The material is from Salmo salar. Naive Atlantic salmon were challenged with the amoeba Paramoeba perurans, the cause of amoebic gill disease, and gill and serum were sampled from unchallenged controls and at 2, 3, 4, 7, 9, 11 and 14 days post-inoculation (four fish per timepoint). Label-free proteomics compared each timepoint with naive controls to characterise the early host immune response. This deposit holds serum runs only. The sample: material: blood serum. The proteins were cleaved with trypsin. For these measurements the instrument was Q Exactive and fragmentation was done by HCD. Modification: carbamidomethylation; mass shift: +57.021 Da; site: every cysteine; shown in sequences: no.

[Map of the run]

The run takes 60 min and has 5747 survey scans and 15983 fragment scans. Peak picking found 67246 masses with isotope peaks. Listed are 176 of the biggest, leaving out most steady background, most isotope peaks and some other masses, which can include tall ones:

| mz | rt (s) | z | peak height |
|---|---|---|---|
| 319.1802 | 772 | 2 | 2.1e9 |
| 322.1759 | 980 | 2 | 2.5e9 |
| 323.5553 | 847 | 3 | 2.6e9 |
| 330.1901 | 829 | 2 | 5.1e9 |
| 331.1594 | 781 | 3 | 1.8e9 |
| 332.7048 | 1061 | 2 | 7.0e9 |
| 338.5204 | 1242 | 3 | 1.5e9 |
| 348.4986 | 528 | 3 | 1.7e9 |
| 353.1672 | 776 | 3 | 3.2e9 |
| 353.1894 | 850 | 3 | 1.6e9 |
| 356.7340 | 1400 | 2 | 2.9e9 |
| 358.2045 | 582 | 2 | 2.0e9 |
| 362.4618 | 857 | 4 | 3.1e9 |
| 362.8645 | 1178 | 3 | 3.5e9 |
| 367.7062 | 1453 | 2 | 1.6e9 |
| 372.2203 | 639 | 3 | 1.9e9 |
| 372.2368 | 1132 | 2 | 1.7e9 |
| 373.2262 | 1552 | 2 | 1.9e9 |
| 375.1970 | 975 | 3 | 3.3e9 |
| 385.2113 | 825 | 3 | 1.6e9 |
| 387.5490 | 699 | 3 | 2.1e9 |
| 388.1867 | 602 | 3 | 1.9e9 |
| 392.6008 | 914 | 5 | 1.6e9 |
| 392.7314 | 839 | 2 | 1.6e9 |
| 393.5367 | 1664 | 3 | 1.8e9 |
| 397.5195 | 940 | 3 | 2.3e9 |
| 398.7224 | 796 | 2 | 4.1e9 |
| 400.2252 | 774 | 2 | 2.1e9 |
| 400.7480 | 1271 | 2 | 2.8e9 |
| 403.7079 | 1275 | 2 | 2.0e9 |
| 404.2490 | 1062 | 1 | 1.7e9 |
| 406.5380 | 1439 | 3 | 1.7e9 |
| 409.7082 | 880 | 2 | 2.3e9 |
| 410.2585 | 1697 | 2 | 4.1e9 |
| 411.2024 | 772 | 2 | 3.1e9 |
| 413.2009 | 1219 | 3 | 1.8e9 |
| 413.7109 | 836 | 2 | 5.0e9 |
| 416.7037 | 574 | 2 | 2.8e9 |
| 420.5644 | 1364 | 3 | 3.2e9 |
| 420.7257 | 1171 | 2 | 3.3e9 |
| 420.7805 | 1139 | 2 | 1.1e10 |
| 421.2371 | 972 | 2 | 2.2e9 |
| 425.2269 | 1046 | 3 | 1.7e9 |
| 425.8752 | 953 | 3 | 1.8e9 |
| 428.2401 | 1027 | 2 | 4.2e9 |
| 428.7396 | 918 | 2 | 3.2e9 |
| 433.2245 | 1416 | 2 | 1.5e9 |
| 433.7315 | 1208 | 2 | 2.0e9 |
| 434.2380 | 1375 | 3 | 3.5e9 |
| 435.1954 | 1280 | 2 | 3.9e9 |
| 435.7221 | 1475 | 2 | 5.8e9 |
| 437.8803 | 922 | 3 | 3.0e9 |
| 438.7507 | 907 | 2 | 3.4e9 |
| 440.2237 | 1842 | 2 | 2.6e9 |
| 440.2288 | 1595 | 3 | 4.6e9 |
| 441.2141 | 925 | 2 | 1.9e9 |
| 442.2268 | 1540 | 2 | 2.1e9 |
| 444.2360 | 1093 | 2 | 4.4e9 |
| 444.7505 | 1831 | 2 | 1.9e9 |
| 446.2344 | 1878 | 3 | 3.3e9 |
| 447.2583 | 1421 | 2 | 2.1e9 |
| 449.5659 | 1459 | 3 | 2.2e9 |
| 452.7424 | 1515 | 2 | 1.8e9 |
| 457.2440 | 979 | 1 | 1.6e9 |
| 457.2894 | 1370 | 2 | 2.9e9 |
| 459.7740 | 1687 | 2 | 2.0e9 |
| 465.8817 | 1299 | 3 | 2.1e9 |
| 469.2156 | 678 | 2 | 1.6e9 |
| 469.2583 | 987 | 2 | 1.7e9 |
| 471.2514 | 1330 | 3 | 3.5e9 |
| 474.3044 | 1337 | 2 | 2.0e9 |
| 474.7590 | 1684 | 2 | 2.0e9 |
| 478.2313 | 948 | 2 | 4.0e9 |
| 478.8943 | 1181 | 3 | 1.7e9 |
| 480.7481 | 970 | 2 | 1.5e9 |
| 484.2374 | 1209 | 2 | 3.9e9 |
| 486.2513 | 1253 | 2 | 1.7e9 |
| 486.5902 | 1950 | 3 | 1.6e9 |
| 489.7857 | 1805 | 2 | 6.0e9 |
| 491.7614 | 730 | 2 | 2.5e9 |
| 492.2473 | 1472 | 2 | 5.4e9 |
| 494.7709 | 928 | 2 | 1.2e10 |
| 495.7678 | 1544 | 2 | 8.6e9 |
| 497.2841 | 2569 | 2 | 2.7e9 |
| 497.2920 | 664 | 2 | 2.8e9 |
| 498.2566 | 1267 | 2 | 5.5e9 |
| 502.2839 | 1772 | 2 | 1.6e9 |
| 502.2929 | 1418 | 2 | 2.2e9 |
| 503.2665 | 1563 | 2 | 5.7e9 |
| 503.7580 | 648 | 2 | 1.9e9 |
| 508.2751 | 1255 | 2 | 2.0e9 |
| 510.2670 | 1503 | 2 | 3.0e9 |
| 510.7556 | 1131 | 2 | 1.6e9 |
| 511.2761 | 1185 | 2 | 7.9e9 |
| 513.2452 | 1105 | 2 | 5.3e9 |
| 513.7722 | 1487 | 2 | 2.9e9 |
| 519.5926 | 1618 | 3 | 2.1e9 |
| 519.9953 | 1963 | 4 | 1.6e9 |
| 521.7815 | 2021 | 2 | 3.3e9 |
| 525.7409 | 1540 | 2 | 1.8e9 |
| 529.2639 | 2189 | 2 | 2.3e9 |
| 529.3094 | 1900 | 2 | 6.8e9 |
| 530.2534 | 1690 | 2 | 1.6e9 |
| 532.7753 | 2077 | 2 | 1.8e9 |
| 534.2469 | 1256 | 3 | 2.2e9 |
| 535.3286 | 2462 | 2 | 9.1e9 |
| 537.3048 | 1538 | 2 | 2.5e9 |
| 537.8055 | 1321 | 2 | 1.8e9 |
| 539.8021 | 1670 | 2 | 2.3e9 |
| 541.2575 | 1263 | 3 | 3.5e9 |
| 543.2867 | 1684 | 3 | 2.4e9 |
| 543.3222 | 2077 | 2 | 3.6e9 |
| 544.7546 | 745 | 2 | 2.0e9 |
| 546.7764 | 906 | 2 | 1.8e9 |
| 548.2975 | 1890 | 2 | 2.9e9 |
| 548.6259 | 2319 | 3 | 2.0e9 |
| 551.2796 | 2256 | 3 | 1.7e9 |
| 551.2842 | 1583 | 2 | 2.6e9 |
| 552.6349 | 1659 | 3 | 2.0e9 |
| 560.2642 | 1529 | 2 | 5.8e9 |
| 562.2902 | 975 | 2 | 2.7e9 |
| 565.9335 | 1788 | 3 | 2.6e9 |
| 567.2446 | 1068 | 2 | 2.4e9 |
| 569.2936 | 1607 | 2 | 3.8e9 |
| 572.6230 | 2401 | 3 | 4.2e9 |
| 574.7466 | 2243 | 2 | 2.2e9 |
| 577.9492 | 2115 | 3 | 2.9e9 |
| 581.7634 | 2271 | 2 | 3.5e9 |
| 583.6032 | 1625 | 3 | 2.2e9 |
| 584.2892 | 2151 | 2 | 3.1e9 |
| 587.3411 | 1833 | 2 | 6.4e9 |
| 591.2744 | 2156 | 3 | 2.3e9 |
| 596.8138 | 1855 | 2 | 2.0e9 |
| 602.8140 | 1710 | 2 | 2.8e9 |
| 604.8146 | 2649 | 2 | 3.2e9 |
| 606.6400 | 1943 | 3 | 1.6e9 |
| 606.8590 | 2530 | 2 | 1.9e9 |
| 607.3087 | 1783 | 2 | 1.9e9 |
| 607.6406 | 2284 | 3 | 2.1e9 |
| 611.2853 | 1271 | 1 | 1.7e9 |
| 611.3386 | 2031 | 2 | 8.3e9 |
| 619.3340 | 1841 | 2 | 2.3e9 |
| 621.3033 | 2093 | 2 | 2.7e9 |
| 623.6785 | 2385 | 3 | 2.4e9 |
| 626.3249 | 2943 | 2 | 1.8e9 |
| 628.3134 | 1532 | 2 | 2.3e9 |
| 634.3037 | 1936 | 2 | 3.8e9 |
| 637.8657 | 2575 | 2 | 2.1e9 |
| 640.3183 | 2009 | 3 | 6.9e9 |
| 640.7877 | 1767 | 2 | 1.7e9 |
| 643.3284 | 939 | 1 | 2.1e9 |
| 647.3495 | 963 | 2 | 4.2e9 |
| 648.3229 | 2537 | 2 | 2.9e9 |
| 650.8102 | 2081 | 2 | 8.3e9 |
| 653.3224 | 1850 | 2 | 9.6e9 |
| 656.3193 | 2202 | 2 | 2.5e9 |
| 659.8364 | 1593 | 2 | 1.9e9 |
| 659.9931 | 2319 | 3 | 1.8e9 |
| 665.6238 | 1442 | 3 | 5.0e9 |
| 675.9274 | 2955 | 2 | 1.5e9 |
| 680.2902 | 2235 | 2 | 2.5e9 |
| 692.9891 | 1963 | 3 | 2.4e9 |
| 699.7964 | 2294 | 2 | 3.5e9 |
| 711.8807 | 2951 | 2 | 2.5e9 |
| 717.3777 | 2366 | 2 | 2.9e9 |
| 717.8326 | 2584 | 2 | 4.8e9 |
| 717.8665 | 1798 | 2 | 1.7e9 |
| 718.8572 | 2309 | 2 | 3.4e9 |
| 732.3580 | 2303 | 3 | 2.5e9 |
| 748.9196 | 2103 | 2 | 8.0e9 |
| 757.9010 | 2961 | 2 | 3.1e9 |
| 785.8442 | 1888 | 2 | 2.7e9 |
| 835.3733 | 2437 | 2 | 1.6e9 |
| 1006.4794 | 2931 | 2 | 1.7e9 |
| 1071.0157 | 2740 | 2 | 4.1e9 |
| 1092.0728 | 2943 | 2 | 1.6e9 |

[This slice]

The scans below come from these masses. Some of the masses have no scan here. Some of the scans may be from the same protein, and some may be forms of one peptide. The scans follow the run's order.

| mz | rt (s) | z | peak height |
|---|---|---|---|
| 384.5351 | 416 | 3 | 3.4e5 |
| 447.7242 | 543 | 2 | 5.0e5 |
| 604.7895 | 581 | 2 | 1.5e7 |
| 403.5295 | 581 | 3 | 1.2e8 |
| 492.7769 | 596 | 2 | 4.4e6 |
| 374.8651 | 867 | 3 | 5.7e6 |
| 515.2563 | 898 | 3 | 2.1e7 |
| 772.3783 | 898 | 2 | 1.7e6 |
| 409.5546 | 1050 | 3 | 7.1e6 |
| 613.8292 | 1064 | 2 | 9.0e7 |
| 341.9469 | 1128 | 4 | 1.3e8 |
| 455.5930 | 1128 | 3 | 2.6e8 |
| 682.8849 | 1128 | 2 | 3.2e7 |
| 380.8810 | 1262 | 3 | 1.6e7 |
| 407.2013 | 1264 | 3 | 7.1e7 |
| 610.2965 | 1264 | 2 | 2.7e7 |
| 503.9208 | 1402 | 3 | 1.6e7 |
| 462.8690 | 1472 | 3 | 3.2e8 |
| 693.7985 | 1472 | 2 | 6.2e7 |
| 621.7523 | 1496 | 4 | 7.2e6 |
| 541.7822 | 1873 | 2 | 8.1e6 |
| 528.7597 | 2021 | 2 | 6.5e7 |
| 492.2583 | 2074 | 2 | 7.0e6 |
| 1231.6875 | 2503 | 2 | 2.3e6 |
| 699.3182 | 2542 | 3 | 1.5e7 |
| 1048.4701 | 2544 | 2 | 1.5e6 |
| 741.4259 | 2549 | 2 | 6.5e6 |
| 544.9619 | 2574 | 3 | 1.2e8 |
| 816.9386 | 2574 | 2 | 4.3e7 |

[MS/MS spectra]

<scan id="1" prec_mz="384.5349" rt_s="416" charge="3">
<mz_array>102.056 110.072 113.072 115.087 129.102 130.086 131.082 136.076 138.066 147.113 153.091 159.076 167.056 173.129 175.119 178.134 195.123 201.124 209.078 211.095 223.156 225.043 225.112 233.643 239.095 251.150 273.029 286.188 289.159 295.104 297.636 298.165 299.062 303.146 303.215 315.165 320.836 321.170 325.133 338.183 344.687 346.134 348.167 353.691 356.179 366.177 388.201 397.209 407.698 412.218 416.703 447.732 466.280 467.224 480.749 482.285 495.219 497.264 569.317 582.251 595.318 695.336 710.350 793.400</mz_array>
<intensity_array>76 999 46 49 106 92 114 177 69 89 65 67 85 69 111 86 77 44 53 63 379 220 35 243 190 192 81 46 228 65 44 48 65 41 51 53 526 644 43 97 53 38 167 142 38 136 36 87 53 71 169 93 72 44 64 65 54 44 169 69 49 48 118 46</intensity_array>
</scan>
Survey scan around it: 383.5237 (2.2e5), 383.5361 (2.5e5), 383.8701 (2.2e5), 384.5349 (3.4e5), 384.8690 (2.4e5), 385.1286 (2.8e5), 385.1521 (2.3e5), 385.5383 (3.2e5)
Identified fragments:
imm(H) 110.072
a2 131.082
b2 159.076
y1 175.119
y6-H2O^2 344.687
y6^2 353.691
y7-H2O^2 388.201
y7^2 397.209
y8^2 447.732
y4 482.285
y9^2 497.264
y5 569.317
y7 793.400
Possible sequences:
  GTVTSHSGHIR (almost certain)

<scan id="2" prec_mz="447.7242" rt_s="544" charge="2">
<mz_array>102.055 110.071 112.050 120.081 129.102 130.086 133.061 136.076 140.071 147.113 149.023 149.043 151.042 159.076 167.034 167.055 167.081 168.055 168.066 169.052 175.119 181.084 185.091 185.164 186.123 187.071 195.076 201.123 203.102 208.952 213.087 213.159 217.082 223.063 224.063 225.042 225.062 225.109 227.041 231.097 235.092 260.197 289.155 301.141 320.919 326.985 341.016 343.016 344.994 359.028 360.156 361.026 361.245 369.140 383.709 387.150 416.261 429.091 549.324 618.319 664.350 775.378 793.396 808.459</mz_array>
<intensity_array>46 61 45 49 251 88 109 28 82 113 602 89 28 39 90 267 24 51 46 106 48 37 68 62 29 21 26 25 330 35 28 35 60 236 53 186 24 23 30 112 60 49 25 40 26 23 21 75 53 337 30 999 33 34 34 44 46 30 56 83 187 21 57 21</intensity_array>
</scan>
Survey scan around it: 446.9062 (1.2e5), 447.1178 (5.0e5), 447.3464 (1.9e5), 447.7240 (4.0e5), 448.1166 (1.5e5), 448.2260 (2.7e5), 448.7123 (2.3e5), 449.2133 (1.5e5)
Identified fragments:
imm(E) 102.055
y1-H2O 129.102
y1-NH3 130.086
y1 147.113
a2 203.102
b2-H2O 213.087
b2 231.097
y2 260.197
y3 361.245
y5 549.324
y6 664.350
y7-H2O 775.378
y7 793.396
Possible sequences:
  TEDTSTLK (almost certain)

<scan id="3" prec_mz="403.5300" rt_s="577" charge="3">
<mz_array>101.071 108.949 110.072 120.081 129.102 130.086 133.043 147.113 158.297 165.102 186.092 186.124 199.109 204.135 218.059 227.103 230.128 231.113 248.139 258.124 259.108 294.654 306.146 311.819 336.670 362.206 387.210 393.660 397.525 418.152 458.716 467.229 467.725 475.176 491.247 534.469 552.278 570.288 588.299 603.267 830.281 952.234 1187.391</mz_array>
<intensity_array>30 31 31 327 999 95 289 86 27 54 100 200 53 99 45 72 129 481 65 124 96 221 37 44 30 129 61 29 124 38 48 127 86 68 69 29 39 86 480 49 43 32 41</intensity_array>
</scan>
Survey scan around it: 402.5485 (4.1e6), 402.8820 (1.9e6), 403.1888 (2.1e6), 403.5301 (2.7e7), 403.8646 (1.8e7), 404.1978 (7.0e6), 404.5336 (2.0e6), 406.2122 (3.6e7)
Identified fragments:
a1 101.071
imm(F) 120.081
y1-H2O 129.102
y1-NH3 130.086
imm(C(cam)) 133.043
y1 147.113
y2-H2O 186.124
PE-CO internal 199.109
y2 204.135
CG internal 218.059
PE internal 227.103
a2 248.139
b2-H2O 258.124
b2-NH3 259.108
y6^2 294.654
y9^3 311.819
y4 362.206
y8^2 387.210
precursor-H2O^3 397.525
b3-H2O 418.152
y9-NH3^2 458.716
y9^2 467.229
b4-H2O 475.176
y5 491.247
y6-H2O 570.288
y6 588.299
b5-H2O 603.267
Possible sequences:
  QFCGKPEGTGK (almost certain)

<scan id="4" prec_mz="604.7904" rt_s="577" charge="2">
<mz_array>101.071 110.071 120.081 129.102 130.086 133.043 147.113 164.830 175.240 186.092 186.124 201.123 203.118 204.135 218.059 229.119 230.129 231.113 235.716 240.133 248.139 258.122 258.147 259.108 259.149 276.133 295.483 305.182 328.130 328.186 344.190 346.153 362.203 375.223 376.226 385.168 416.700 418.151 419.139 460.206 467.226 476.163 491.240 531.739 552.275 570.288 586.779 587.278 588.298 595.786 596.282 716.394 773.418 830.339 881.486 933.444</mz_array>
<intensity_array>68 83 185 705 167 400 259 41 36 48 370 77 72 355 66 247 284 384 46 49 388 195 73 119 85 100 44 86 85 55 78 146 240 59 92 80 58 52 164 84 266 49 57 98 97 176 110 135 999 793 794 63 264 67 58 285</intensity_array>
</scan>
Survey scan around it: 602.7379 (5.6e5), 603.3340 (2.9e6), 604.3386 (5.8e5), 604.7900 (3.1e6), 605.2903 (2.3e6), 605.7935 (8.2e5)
The same neutral mass as scan 3, at another charge and at about the same time. Shared peaks include that scan's y1, y2, y4, y5, y6 and y9^2.
Identified fragments:
a1 101.071
imm(F) 120.081
y1-H2O 129.102
y1-NH3 130.086
imm(C(cam)) 133.043
y1 147.113
y2-H2O 186.124
y2 204.135
CG internal 218.059
a2 248.139
b2-H2O 258.122
b2-NH3 259.108
b2 276.133
y3 305.182
y4-H2O 344.190
CGK internal 346.153
y4 362.203
b3-H2O 418.151
b3-NH3 419.139
y9^2 467.226
b4-NH3 476.163
y5 491.240
b10^2 531.739
y6-H2O 570.288
y6 588.298
precursor-H2O^2 595.786
precursor-NH3^2 596.282
y7 716.394
y8 773.418
y9 933.444
Possible sequences:
  QFCGKPEGTGK (almost certain)

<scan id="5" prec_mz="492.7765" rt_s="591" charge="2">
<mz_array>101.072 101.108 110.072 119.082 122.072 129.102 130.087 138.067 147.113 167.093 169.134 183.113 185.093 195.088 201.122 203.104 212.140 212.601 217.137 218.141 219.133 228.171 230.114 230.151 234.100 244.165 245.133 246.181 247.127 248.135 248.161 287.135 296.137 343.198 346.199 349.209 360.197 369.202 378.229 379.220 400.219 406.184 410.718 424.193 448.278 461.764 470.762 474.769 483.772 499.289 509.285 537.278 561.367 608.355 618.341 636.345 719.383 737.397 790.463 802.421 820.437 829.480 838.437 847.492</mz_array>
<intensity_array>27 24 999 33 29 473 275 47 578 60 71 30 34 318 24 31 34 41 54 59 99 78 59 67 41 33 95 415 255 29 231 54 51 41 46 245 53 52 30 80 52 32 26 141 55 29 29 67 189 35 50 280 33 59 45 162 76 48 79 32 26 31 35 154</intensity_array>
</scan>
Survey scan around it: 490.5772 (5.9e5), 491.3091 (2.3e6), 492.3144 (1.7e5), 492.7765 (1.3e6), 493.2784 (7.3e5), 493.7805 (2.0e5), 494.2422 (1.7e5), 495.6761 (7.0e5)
Identified fragments:
imm(Q) 101.072
imm(K) 101.108
imm(H) 110.072
y1-H2O 129.102
y1-NH3 130.087
y1 147.113
a2 167.093
VT-H2O internal 183.113
TT-H2O internal 185.093
b2 195.088
VT internal 201.122
TT internal 203.104
b4^2 212.601
TQ internal 230.114
y2-H2O 230.151
y2 248.161
GTQ internal 287.135
b3 296.137
TQL internal 343.198
y3 349.209
b7-H2O^2 360.197
b7^2 369.202
GTQL internal 400.219
b4-H2O 406.184
b8-H2O^2 410.718
b4 424.193
y4 448.278
precursor-H2O^2 483.772
a5 509.285
b5 537.278
y5 561.367
a6 608.355
b6-H2O 618.341
b6 636.345
b7-H2O 719.383
b7 737.397
y7 790.463
b8-H2O 820.437
y8-H2O 829.480
b8 838.437
y8 847.492
Possible sequences:
  HGTQLVTTK (almost certain)

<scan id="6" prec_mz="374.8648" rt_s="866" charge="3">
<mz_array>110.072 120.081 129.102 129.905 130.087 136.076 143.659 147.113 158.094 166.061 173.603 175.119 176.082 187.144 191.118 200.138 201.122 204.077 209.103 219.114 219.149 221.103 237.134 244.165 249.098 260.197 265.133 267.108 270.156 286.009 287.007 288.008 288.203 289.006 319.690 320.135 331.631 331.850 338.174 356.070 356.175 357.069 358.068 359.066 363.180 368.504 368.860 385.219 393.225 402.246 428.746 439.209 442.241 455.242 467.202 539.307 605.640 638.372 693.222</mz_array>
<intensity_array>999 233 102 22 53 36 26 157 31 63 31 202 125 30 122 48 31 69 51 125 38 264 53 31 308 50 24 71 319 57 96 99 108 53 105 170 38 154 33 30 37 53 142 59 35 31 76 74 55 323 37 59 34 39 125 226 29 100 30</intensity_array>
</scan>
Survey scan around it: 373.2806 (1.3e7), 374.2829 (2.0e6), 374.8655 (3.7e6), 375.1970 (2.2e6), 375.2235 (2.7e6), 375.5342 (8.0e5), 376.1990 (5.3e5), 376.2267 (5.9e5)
Identified fragments:
imm(H) 110.072
imm(F) 120.081
y1-NH3 158.094
y1 175.119
AF-CO internal 191.118
HA internal 209.103
AF internal 219.114
VH internal 237.134
b2-H2O 249.098
b2 267.108
y4^2 270.156
y2 288.203
y5^2 319.690
b3-H2O 320.135
y8^3 331.850
HAF internal 356.175
precursor-H2O^3 368.860
y3-NH3 385.219
y6^2 393.225
y3 402.246
y7^2 428.746
HAFV internal 455.242
b4-H2O 467.202
y4 539.307
y5 638.372
Possible sequences:
  EHAFVHNLR (almost certain)

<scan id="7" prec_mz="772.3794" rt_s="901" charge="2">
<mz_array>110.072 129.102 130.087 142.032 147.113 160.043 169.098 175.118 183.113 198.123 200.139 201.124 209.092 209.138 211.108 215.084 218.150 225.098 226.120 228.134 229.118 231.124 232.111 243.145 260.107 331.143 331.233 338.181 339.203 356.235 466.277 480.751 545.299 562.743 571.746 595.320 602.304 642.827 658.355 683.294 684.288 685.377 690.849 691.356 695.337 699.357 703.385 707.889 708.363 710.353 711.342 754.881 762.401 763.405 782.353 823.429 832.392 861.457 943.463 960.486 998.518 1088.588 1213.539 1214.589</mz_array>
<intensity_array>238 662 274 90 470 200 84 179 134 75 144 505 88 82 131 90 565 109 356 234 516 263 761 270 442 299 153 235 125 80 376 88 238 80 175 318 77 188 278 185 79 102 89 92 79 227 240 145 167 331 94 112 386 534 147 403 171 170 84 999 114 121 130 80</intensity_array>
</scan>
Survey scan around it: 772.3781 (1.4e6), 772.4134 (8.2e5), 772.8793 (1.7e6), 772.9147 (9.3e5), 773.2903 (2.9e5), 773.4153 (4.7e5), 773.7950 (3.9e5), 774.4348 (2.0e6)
Identified fragments:
imm(H) 110.072
y1-H2O 129.102
y1-NH3 130.087
y1 147.113
y2-H2O 200.139
y2-NH3 201.124
y2 218.150
a2 232.111
b2 260.107
b3 331.143
y3 331.233
b11-H2O^2 562.743
b11^2 571.746
y13^2 642.827
b6 683.294
y8 762.401
b7 782.353
y9 861.457
y10 998.518
b12 1213.539
Possible sequences:
  CVATNHVGSSEALAK (almost certain)
Probable second peptide in the scan: EVLNKHIDEYRK (2+, m/z 772.41): b2 229.118, y3 466.277, y4 595.320, y6 823.429, y7 960.486, y8 1088.588

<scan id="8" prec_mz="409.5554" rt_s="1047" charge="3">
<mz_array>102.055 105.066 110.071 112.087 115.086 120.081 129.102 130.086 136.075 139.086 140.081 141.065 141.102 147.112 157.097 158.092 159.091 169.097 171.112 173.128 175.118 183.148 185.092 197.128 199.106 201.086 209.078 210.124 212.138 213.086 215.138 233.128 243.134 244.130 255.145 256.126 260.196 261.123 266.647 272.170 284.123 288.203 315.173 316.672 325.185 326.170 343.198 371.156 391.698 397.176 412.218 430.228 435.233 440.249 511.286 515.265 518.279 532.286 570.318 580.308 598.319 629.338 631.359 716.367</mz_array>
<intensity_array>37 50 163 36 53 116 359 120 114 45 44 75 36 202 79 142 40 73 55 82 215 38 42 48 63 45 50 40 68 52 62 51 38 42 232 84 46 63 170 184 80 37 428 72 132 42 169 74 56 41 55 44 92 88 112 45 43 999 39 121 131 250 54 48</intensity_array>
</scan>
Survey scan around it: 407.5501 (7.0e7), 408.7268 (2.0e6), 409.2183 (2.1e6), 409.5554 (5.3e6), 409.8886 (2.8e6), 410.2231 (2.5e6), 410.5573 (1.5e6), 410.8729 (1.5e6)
Identified fragments:
imm(R-NH3) 112.087
imm(Y) 136.075
PA-CO internal 141.102
SP-CO internal 157.097
y1-NH3 158.092
PA internal 169.097
y1 175.118
SP internal 185.092
DP internal 213.086
PY-CO internal 233.128
y2-NH3 255.145
PAS internal 256.126
PY internal 261.123
y4^2 266.647
y2 272.170
DPA internal 284.123
y5^2 315.173
b3-H2O 325.185
b3-NH3 326.170
b3 343.198
DPAS internal 371.156
y3 435.233
b4 440.249
b5 511.286
y4-NH3 515.265
y4 532.286
b6-H2O 580.308
b6 598.319
y5 629.338
y6 716.367
Possible sequences:
  KVDPASPPYPR (almost certain)

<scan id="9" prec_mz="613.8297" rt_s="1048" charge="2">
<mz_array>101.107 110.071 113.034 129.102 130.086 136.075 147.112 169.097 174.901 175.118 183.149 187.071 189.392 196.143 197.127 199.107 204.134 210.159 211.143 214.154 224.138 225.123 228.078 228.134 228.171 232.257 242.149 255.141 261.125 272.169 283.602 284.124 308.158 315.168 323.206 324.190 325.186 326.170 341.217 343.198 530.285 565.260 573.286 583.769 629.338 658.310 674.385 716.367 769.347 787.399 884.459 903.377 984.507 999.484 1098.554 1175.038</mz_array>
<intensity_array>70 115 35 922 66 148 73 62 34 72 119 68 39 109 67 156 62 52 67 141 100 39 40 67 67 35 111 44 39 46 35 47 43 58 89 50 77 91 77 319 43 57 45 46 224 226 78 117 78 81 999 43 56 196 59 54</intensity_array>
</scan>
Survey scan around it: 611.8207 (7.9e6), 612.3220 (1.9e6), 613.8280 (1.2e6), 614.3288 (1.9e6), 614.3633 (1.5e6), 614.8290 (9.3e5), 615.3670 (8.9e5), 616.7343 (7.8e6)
The same neutral mass as scan 8, in a different charge state and at about the same time. The peaks in common include that scan's b3, y1, y2, y5, y5^2 and y6.
Identified fragments:
a1 101.107
imm(Y) 136.075
PA internal 169.097
y1 175.118
b2-H2O 210.159
b2-NH3 211.143
b2 228.171
y2-NH3 255.141
y2 272.169
DPA internal 284.124
y5^2 315.168
b3-H2O 325.186
b3-NH3 326.170
b3 343.198
y5 629.338
y6 716.367
y7 787.399
y8 884.459
y9 999.484
y10 1098.554
Possible sequences:
  KVDPASPPYPR (almost certain)

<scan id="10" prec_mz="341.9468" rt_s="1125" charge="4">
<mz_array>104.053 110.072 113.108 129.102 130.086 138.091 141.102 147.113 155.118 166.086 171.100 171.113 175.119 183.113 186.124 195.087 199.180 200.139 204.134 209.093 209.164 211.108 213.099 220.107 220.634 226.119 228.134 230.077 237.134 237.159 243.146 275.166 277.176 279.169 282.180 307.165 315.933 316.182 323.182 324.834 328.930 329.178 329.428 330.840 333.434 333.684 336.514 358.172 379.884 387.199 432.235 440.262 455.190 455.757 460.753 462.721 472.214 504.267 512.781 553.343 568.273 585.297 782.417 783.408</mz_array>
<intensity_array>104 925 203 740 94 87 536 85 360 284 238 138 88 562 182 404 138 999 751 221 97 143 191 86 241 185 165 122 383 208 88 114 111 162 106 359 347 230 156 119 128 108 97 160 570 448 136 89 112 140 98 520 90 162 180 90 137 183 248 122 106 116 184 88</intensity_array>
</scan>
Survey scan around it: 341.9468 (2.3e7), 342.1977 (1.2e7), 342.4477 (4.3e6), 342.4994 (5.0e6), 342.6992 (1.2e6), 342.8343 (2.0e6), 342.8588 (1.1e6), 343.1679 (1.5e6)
Identified fragments:
imm(H) 110.072
y1-H2O 129.102
y1-NH3 130.086
y1 147.113
y3^2 171.100
y2-H2O 186.124
a2 200.139
y2 204.134
b2-NH3 211.108
y4^2 220.634
b2 228.134
y5^2 277.176
y3-H2O 323.182
NKD internal 358.172
y10^3 379.884
y4 440.262
y8^2 455.757
NKDN internal 472.214
y9-NH3^2 504.267
y9^2 512.781
y5 553.343
y7 782.417
Possible sequences:
  NLLNKDNIVHGK (almost certain)

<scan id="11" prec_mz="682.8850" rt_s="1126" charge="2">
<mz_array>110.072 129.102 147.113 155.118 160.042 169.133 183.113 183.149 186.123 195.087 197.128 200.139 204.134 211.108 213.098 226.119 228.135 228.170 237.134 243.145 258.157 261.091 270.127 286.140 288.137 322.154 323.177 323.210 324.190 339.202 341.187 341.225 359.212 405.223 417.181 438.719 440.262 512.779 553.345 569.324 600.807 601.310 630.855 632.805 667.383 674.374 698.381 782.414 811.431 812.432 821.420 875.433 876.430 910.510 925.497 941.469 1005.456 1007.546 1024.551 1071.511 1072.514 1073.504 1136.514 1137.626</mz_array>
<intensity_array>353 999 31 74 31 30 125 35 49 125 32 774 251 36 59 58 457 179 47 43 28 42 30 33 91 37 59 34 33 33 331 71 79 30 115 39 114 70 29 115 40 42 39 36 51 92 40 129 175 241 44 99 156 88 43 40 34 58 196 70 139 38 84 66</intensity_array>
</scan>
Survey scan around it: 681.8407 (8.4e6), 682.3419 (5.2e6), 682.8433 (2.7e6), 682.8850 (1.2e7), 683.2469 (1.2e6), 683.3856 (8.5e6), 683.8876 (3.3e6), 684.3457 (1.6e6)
The same neutral mass as scan 10, in a different charge state and at about the same time. Shared peaks include that scan's b2, y1, y2, y4, y5, y7 and y9^2.
Identified fragments:
imm(H) 110.072
y1-H2O 129.102
y1 147.113
y2-H2O 186.123
HG internal 195.087
a2 200.139
y2 204.134
b2-NH3 211.108
b2 228.135
VH internal 237.134
NK internal 243.145
b3-H2O 323.210
b3-NH3 324.190
y3 341.187
y4 440.262
y9^2 512.779
y5 553.345
y10^2 569.324
b11-NH3^2 601.310
y6 667.383
precursor-NH3^2 674.374
b6 698.381
y7 782.414
b7 812.432
y8 910.510
b8 925.497
b9-NH3 1007.546
y9 1024.551
y10 1137.626
Possible sequences:
  NLLNKDNIVHGK (almost certain)

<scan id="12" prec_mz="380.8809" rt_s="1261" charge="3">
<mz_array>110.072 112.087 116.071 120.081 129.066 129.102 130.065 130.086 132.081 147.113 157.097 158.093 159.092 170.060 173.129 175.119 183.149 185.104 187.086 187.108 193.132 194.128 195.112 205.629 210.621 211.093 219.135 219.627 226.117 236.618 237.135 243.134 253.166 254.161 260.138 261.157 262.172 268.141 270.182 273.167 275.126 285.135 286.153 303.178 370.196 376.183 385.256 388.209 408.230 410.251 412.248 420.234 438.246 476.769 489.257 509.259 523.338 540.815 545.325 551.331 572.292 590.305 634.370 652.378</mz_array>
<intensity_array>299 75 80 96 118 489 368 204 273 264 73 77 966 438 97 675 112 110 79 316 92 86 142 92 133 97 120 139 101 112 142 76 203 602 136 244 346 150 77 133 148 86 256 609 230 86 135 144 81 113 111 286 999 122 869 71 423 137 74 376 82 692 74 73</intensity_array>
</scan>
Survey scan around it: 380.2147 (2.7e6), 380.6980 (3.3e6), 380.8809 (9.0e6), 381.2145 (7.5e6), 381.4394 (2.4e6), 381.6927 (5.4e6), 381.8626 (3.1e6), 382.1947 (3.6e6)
Identified fragments:
imm(R-NH3) 112.087
y1-NH3 158.093
imm(W) 159.092
y1 175.119
b4-H2O^2 210.621
b4^2 219.627
y3-NH3^2 236.618
b2-NH3 237.135
b2 254.161
y2-NH3 286.153
y2 303.178
a4 410.251
b4-H2O 420.234
b4 438.246
y3 489.257
a5 523.338
b5 551.331
y4-H2O 572.292
y4 590.305
b6-H2O 634.370
b6 652.378
Possible sequences:
  PRPSITWQR (almost certain)

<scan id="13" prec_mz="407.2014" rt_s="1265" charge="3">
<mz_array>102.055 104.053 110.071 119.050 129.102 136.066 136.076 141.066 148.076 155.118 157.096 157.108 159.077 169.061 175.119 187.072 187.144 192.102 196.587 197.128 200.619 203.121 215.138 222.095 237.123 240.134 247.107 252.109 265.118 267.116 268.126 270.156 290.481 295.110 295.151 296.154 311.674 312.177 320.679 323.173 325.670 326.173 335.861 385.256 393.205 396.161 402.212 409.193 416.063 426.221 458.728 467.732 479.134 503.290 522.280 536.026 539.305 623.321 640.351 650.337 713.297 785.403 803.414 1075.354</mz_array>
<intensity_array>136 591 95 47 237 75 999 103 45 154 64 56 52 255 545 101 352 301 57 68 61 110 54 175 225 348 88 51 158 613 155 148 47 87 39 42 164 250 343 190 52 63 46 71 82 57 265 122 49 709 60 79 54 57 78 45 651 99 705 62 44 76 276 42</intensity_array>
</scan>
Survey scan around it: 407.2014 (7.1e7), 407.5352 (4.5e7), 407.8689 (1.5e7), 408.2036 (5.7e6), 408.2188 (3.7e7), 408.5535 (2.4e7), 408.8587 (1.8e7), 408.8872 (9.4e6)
Identified fragments:
a1 102.055
imm(M) 104.053
imm(H) 110.071
GV-CO internal 129.102
imm(Y) 136.076
GV internal 157.096
y1-H2O 157.108
a2 159.077
b2-H2O 169.061
y1 175.119
b2 187.072
TI-CO internal 187.144
TI-H2O internal 197.128
TI internal 215.138
YT-CO internal 237.123
YT-H2O internal 247.107
NH internal 252.109
YT internal 265.118
MY-CO internal 267.116
b3-H2O 268.126
y4^2 270.156
MY internal 295.110
y2-NH3 295.151
y5-H2O^2 311.674
y2 312.177
y5^2 320.679
y6-H2O^2 393.205
MYT internal 396.161
y6^2 402.212
y3-NH3 409.193
y3 426.221
y7-H2O^2 458.728
y7^2 467.732
y4-NH3 522.280
y4 539.305
y5-NH3 623.321
y5 640.351
y6-H2O 785.403
y6 803.414
Possible sequences:
  EGVMYTINHR (almost certain)

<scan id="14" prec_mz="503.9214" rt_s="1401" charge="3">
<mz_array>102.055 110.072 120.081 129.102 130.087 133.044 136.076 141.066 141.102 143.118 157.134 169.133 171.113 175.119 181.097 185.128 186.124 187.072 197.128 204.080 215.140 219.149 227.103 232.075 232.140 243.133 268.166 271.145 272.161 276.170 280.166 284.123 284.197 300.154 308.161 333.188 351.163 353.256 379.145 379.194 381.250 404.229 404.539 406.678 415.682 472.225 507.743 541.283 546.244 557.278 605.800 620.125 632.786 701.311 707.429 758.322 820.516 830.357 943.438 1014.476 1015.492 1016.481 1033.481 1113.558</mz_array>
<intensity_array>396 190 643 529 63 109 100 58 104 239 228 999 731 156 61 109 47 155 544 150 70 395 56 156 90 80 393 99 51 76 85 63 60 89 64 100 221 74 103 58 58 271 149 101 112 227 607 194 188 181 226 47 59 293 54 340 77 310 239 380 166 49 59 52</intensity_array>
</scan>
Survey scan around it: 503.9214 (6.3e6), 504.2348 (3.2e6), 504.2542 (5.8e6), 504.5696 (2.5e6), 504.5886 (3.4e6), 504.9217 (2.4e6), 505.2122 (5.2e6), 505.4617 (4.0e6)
Identified fragments:
imm(E) 102.055
imm(H) 110.072
imm(C(cam)) 133.044
a2 143.118
AL-CO internal 157.134
PV-CO internal 169.133
b2 171.113
y1 175.119
AL internal 185.128
GE internal 187.072
PV internal 197.128
LE-CO internal 215.140
EP internal 227.103
y2 232.140
LE internal 243.133
PVA internal 268.166
y5^2 271.145
a3 272.161
GEP internal 284.123
VAL internal 284.197
b3 300.154
y3 333.188
y6^2 351.163
b4-H2O 379.194
PVAL internal 381.250
y4 404.229
y7-H2O^2 406.678
y7^2 415.682
y8^2 472.225
y9^2 507.743
y5 541.283
y10^2 557.278
y11^2 605.800
y6 701.311
y7 830.357
y8 943.438
y9 1014.476
y10 1113.558
Possible sequences:
  LGEPVALECHATGR (almost certain)

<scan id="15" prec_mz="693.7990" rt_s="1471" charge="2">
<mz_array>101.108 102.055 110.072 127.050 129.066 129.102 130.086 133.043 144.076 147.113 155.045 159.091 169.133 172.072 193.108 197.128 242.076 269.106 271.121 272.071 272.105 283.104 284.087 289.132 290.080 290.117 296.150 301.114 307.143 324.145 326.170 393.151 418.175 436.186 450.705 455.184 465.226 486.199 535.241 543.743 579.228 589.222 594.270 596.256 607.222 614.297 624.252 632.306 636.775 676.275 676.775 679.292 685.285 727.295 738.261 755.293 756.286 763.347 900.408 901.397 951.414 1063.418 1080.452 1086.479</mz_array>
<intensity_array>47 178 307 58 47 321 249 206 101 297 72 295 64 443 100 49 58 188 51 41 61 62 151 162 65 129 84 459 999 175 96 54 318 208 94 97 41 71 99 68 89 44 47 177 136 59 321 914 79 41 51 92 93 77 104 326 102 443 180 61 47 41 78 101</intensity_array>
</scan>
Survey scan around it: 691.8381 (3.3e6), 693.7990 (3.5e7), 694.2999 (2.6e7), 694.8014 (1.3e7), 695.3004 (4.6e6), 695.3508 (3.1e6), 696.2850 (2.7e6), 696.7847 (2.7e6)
Identified fragments:
imm(K) 101.108
imm(E) 102.055
imm(H) 110.072
y1-H2O 129.102
y1-NH3 130.086
imm(C(cam)) 133.043
a2 144.076
y1 147.113
b2-NH3 155.045
imm(W) 159.091
PV-CO internal 169.133
b2 172.072
PV internal 197.128
HM internal 269.106
EC-H2O internal 272.071
b3-H2O 283.104
b3-NH3 284.087
y2-H2O 289.132
EC internal 290.080
y2-NH3 290.117
WH-CO internal 296.150
b3 301.114
y2 307.143
WH internal 324.145
PVE internal 326.170
y3-H2O 418.175
y3 436.186
y7^2 450.705
WHM internal 455.184
HMPV internal 465.226
PVEC internal 486.199
y8^2 543.743
a5 596.256
b5-NH3 607.222
y5-H2O 614.297
b5 624.252
y5 632.306
y10^2 636.775
precursor-NH3^2 685.285
a6 727.295
b6-NH3 738.261
b6 755.293
y6 763.347
y7 900.408
b8 951.414
b9 1080.452
y8 1086.479
Possible sequences:
  NGEWHMPVECK (almost certain)

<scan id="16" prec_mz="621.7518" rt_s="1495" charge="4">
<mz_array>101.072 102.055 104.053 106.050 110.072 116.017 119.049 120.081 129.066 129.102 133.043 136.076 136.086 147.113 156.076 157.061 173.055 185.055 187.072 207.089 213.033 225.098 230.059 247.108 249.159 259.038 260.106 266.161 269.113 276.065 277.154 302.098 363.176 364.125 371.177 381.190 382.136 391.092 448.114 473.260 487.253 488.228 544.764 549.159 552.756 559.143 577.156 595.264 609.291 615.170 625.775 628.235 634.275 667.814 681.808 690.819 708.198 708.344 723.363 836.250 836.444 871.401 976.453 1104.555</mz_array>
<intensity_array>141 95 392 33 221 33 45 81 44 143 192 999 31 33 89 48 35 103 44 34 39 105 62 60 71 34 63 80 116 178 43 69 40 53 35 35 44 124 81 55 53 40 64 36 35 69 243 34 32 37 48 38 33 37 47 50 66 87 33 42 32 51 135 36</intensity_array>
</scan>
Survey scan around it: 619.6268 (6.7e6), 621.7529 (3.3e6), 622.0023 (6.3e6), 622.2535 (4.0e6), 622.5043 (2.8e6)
Identified fragments:
imm(Q) 101.072
imm(E) 102.055
imm(M) 104.053
y1 106.050
imm(H) 110.072
a1 133.043
imm(Y) 136.076
DG internal 173.055
GE internal 187.072
SH-H2O internal 207.089
SH internal 225.098
LY-CO internal 249.159
MQ internal 260.106
HK internal 266.161
y2 269.113
b2 276.065
LY internal 277.154
DGE internal 302.098
EDH-H2O internal 364.125
PIC internal 371.177
DHK internal 381.190
EDH internal 382.136
b3 391.092
b4 448.114
a5 549.159
b5-H2O 559.143
b5 577.156
PICSH internal 595.264
b6 708.198
b7 836.250
y8 976.453
y9 1104.555
Possible sequences:
  CDDGEMQYEDHKPICSHLYS (almost certain)

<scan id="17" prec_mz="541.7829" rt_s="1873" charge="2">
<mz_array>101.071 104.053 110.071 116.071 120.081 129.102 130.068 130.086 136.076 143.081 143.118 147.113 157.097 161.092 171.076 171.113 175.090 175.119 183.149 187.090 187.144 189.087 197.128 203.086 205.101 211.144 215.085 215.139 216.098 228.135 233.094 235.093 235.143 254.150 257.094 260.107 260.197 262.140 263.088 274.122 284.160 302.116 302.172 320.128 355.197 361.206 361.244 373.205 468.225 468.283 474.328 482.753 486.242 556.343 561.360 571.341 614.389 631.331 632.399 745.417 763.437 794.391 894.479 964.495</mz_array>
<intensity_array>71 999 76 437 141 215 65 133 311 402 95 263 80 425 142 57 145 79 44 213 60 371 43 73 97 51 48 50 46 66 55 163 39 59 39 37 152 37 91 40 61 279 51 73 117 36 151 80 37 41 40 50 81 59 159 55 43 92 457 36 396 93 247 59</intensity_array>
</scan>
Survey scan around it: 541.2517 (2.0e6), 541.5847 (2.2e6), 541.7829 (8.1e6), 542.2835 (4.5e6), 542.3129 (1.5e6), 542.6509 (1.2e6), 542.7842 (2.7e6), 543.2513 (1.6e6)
Identified fragments:
imm(M) 104.053
y1-H2O 129.102
y1-NH3 130.086
y1 147.113
a2 161.092
b2-H2O 171.076
MA-CO internal 175.090
LT-CO internal 187.144
b2 189.087
LT-H2O internal 197.128
MA internal 203.086
TM-CO internal 205.101
TM-H2O internal 215.085
LT internal 215.139
TM internal 233.094
MM-CO internal 235.093
y2 260.197
MM internal 263.088
SLT-H2O internal 284.160
b3-H2O 302.116
SLT internal 302.172
b3 320.128
y3 361.244
ASLT internal 373.205
y4 474.328
y5 561.360
y6-H2O 614.389
y6 632.399
y7 763.437
y8 894.479
Possible sequences:
  STMMASLTIK (almost certain)

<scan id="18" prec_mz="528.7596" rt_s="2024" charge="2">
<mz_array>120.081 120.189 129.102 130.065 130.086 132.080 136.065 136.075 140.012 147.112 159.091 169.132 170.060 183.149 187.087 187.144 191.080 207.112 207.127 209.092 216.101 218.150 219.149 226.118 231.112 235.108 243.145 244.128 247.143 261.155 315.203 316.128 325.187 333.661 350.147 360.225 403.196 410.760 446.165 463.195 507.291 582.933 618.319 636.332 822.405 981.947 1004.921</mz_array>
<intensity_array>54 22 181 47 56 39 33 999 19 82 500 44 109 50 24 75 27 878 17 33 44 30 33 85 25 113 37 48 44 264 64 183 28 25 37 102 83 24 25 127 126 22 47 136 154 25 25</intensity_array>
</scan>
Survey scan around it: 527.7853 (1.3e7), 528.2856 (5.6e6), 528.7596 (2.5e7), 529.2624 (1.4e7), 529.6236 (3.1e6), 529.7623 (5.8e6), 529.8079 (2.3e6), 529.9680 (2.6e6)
Identified fragments:
imm(F) 120.081
y1-H2O 129.102
y1-NH3 130.086
imm(Y) 136.075
y1 147.112
imm(W) 159.091
a2 207.112
FV-CO internal 219.149
b2 235.108
y2-H2O 243.145
y2-NH3 244.128
FV internal 247.143
y2 261.155
WE internal 316.128
YW internal 350.147
y3 360.225
y6-NH3^2 403.196
WEF internal 463.195
y4 507.291
y5-H2O 618.319
y5 636.332
y6 822.405
Possible sequences:
  AYWEFVNK (almost certain)

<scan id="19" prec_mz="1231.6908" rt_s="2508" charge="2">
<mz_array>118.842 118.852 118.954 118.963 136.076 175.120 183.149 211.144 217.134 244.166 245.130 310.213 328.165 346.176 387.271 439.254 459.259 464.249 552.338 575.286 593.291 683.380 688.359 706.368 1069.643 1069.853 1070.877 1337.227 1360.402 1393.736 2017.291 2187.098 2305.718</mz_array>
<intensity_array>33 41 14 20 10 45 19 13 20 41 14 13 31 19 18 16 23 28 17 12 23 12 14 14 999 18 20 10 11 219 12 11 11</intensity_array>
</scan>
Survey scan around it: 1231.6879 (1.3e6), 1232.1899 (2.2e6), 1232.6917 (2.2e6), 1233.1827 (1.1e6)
Identified fragments: -
Possible sequences: no peptide assigned

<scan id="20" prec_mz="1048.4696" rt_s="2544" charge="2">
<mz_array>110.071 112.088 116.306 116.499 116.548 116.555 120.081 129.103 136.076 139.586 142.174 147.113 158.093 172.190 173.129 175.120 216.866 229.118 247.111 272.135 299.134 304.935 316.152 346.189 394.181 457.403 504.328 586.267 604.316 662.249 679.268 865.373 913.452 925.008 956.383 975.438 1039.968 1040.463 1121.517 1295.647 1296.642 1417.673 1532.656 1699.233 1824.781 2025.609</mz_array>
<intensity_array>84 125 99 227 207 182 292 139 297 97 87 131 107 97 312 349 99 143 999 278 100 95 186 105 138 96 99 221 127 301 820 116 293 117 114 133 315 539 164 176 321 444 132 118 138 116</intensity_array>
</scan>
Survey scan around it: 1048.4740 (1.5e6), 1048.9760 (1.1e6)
Identified fragments:
imm(R-NH3) 112.088
imm(Y) 136.076
y1-NH3 158.093
y1 175.120
b2 272.135
b5-NH3 662.249
b5 679.268
y7 975.438
precursor-NH3^2 1039.968
precursor-NH3^2 M+1 1040.463
b9 1121.517
y11 1417.673
y14 1824.781
Possible sequences:
  RDYEDVITEVYYQCSR (highly likely)

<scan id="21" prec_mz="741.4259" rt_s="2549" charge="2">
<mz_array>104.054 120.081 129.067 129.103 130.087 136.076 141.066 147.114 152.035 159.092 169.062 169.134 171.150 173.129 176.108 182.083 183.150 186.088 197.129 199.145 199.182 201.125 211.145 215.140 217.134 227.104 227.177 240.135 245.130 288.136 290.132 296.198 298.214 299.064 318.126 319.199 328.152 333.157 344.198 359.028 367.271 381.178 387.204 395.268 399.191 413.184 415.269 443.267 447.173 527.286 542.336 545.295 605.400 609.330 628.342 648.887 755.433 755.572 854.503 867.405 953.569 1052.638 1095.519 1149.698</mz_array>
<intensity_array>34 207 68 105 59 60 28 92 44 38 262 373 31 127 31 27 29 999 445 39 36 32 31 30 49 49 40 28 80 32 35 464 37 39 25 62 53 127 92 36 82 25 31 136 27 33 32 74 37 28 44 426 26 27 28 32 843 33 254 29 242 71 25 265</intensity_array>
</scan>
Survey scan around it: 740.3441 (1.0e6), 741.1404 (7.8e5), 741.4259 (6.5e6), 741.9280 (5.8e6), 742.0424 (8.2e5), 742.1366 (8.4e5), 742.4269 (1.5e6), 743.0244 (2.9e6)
Identified fragments:
imm(F) 120.081
y1-H2O 129.103
y1-NH3 130.087
y1 147.114
b2-NH3 169.062
PV-CO internal 169.134
VV-CO internal 171.150
PL-CO internal 183.150
b2 186.088
PV internal 197.129
VV internal 199.145
y2-NH3 201.125
PL internal 211.145
FP-CO internal 217.134
PE internal 227.104
FP internal 245.130
PVV internal 296.198
VVV internal 298.214
y3 319.199
PET internal 328.152
b3 333.157
FPV internal 344.198
PVVV internal 395.268
PETA internal 399.191
b4-NH3 413.184
FPVV internal 443.267
y5-H2O 527.286
y5 545.295
PLPETA internal 609.330
b6 628.342
y12^2 648.887
y7 755.433
y8 854.503
y9 953.569
y10 1052.638
y11 1149.698
Possible sequences:
  GQFPVVVPLPETAK (highly likely)

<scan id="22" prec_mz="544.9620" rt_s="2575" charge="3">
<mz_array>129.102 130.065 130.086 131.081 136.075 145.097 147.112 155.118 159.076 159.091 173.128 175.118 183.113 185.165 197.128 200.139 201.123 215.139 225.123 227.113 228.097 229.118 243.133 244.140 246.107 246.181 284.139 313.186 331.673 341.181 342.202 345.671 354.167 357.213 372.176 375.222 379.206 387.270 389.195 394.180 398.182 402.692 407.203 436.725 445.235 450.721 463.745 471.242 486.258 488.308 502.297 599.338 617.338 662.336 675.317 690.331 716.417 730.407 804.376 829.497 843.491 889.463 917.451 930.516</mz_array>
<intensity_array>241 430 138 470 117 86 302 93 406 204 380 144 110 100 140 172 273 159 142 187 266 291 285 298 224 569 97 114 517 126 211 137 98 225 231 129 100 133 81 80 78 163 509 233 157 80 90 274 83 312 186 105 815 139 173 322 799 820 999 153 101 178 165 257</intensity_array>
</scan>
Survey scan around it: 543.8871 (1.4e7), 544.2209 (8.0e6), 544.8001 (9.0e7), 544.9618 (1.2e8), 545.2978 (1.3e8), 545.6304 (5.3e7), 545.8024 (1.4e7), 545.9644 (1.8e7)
Identified fragments:
y1-H2O 129.102
y1-NH3 130.086
imm(Y) 136.075
y1 147.112
imm(W) 159.091
b2-NH3 227.113
b2 244.140
y2 246.181
IVE internal 342.202
b5^2 345.671
EIE-H2O internal 354.167
y3-H2O 357.213
EIE internal 372.176
y3 375.222
a3 379.206
b3-H2O 389.195
b6-NH3^2 394.180
PWN internal 398.182
b6^2 402.692
b3 407.203
b7-NH3^2 450.721
VEIE internal 471.242
y4 488.308
y5-H2O 599.338
a5 662.336
b5 690.331
y6 716.417
b6 804.376
y7 829.497
Possible sequences:
  SRYPWNIVEIEVK (almost certain)
Probable second peptide in the scan: SASILDDVLR (2+, m/z 544.80): b2 159.076, y1 175.118, b3 246.107, y3 387.270, y4 502.297, y6 730.407, y7 843.491

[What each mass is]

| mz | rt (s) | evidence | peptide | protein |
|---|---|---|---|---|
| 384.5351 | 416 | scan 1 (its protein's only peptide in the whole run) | GTVTSHSGHIR | EMILIN-2 (A0ABM3EH18) (rests on one peptide) |
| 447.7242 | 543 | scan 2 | TEDTSTLK | Basement membrane-specific heparan sulfate proteoglycan core protein (A0ABM3CJF6) |
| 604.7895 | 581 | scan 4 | QFCGKPEGTGK | Complement factor H (A0ABM3CBC1) |
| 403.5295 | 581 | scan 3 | QFCGKPEGTGK | Complement factor H (A0ABM3CBC1) |
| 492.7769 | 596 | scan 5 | HGTQLVTTK | Basement membrane-specific heparan sulfate proteoglycan core protein (A0ABM3CJF6) |
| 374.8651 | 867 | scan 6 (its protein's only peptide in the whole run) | EHAFVHNLR | CYSP2 (rests on one peptide) |
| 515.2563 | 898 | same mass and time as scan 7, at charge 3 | CVATNHVGSSEALAK | Basement membrane-specific heparan sulfate proteoglycan core protein (A0ABM3CJF6) |
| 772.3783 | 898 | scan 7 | CVATNHVGSSEALAK | Basement membrane-specific heparan sulfate proteoglycan core protein (A0ABM3CJF6) |
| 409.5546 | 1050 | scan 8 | KVDPASPPYPR | Vitronectin (A0A1S3NSE7) |
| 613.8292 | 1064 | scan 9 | KVDPASPPYPR | Vitronectin (A0A1S3NSE7) |
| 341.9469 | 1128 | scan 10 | NLLNKDNIVHGK | Complement factor H (A0ABM3CBC1) |
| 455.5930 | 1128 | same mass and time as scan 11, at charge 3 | NLLNKDNIVHGK | Complement factor H (A0ABM3CBC1) |
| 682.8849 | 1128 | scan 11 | NLLNKDNIVHGK | Complement factor H (A0ABM3CBC1) |
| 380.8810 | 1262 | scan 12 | PRPSITWQR | Basement membrane-specific heparan sulfate proteoglycan core protein (A0ABM3CJF6) |
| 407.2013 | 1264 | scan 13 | EGVMYTINHR | EPD |
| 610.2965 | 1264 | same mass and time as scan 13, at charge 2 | EGVMYTINHR | EPD |
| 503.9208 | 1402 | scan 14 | LGEPVALECHATGR | Basement membrane-specific heparan sulfate proteoglycan core protein (A0ABM3CJF6) |
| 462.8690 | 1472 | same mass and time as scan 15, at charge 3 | NGEWHMPVECK | Complement factor H (A0ABM3CBC1) |
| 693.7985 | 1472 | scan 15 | NGEWHMPVECK | Complement factor H (A0ABM3CBC1) |
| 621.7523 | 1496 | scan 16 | CDDGEMQYEDHKPICSHLYS | Complement factor H (A0ABM3CBC1) |
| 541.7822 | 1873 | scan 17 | STMMASLTIK | Basement membrane-specific heparan sulfate proteoglycan core protein (A0ABM3CJF6) |
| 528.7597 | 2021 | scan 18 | AYWEFVNK | Vitronectin (A0A1S3NSE7) |
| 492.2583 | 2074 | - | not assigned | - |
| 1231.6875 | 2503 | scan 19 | not assigned | - |
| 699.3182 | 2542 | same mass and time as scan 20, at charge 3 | RDYEDVITEVYYQCSR | Complement factor H (A0ABM3CBC1) |
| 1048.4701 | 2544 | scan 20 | RDYEDVITEVYYQCSR | Complement factor H (A0ABM3CBC1) |
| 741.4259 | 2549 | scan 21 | GQFPVVVPLPETAK | Vitronectin (A0A1S3NSE7) |
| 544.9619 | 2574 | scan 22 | SRYPWNIVEIEVK | Complement factor H (A0ABM3CBC1) |
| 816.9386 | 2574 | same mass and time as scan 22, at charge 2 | SRYPWNIVEIEVK | Complement factor H (A0ABM3CBC1) |

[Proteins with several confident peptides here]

- Scans 2, 5, 7, 12, 14 and 17: 6 peptides of Basement membrane-specific heparan sulfate proteoglycan core protein (LOC106592278, A0ABM3CJF6). These scans cover residues 101-110, 127-166 and 365-379 of its 384 residues.
- Scans 3, 4, 10, 11, 15, 16, 20 and 22: 6 peptides of Complement factor H (LOC106595673, A0ABM3CBC1). These scans cover residues 637-647, 684-694, 713-728, 768-779 and 793-825 of its 825 residues.
- Scans 8, 9, 18 and 21: 3 peptides of Vitronectin (LOC106581031, A0A1S3NSE7). These scans cover residues 167-180, 620-627 and 651-661 of its 680 residues.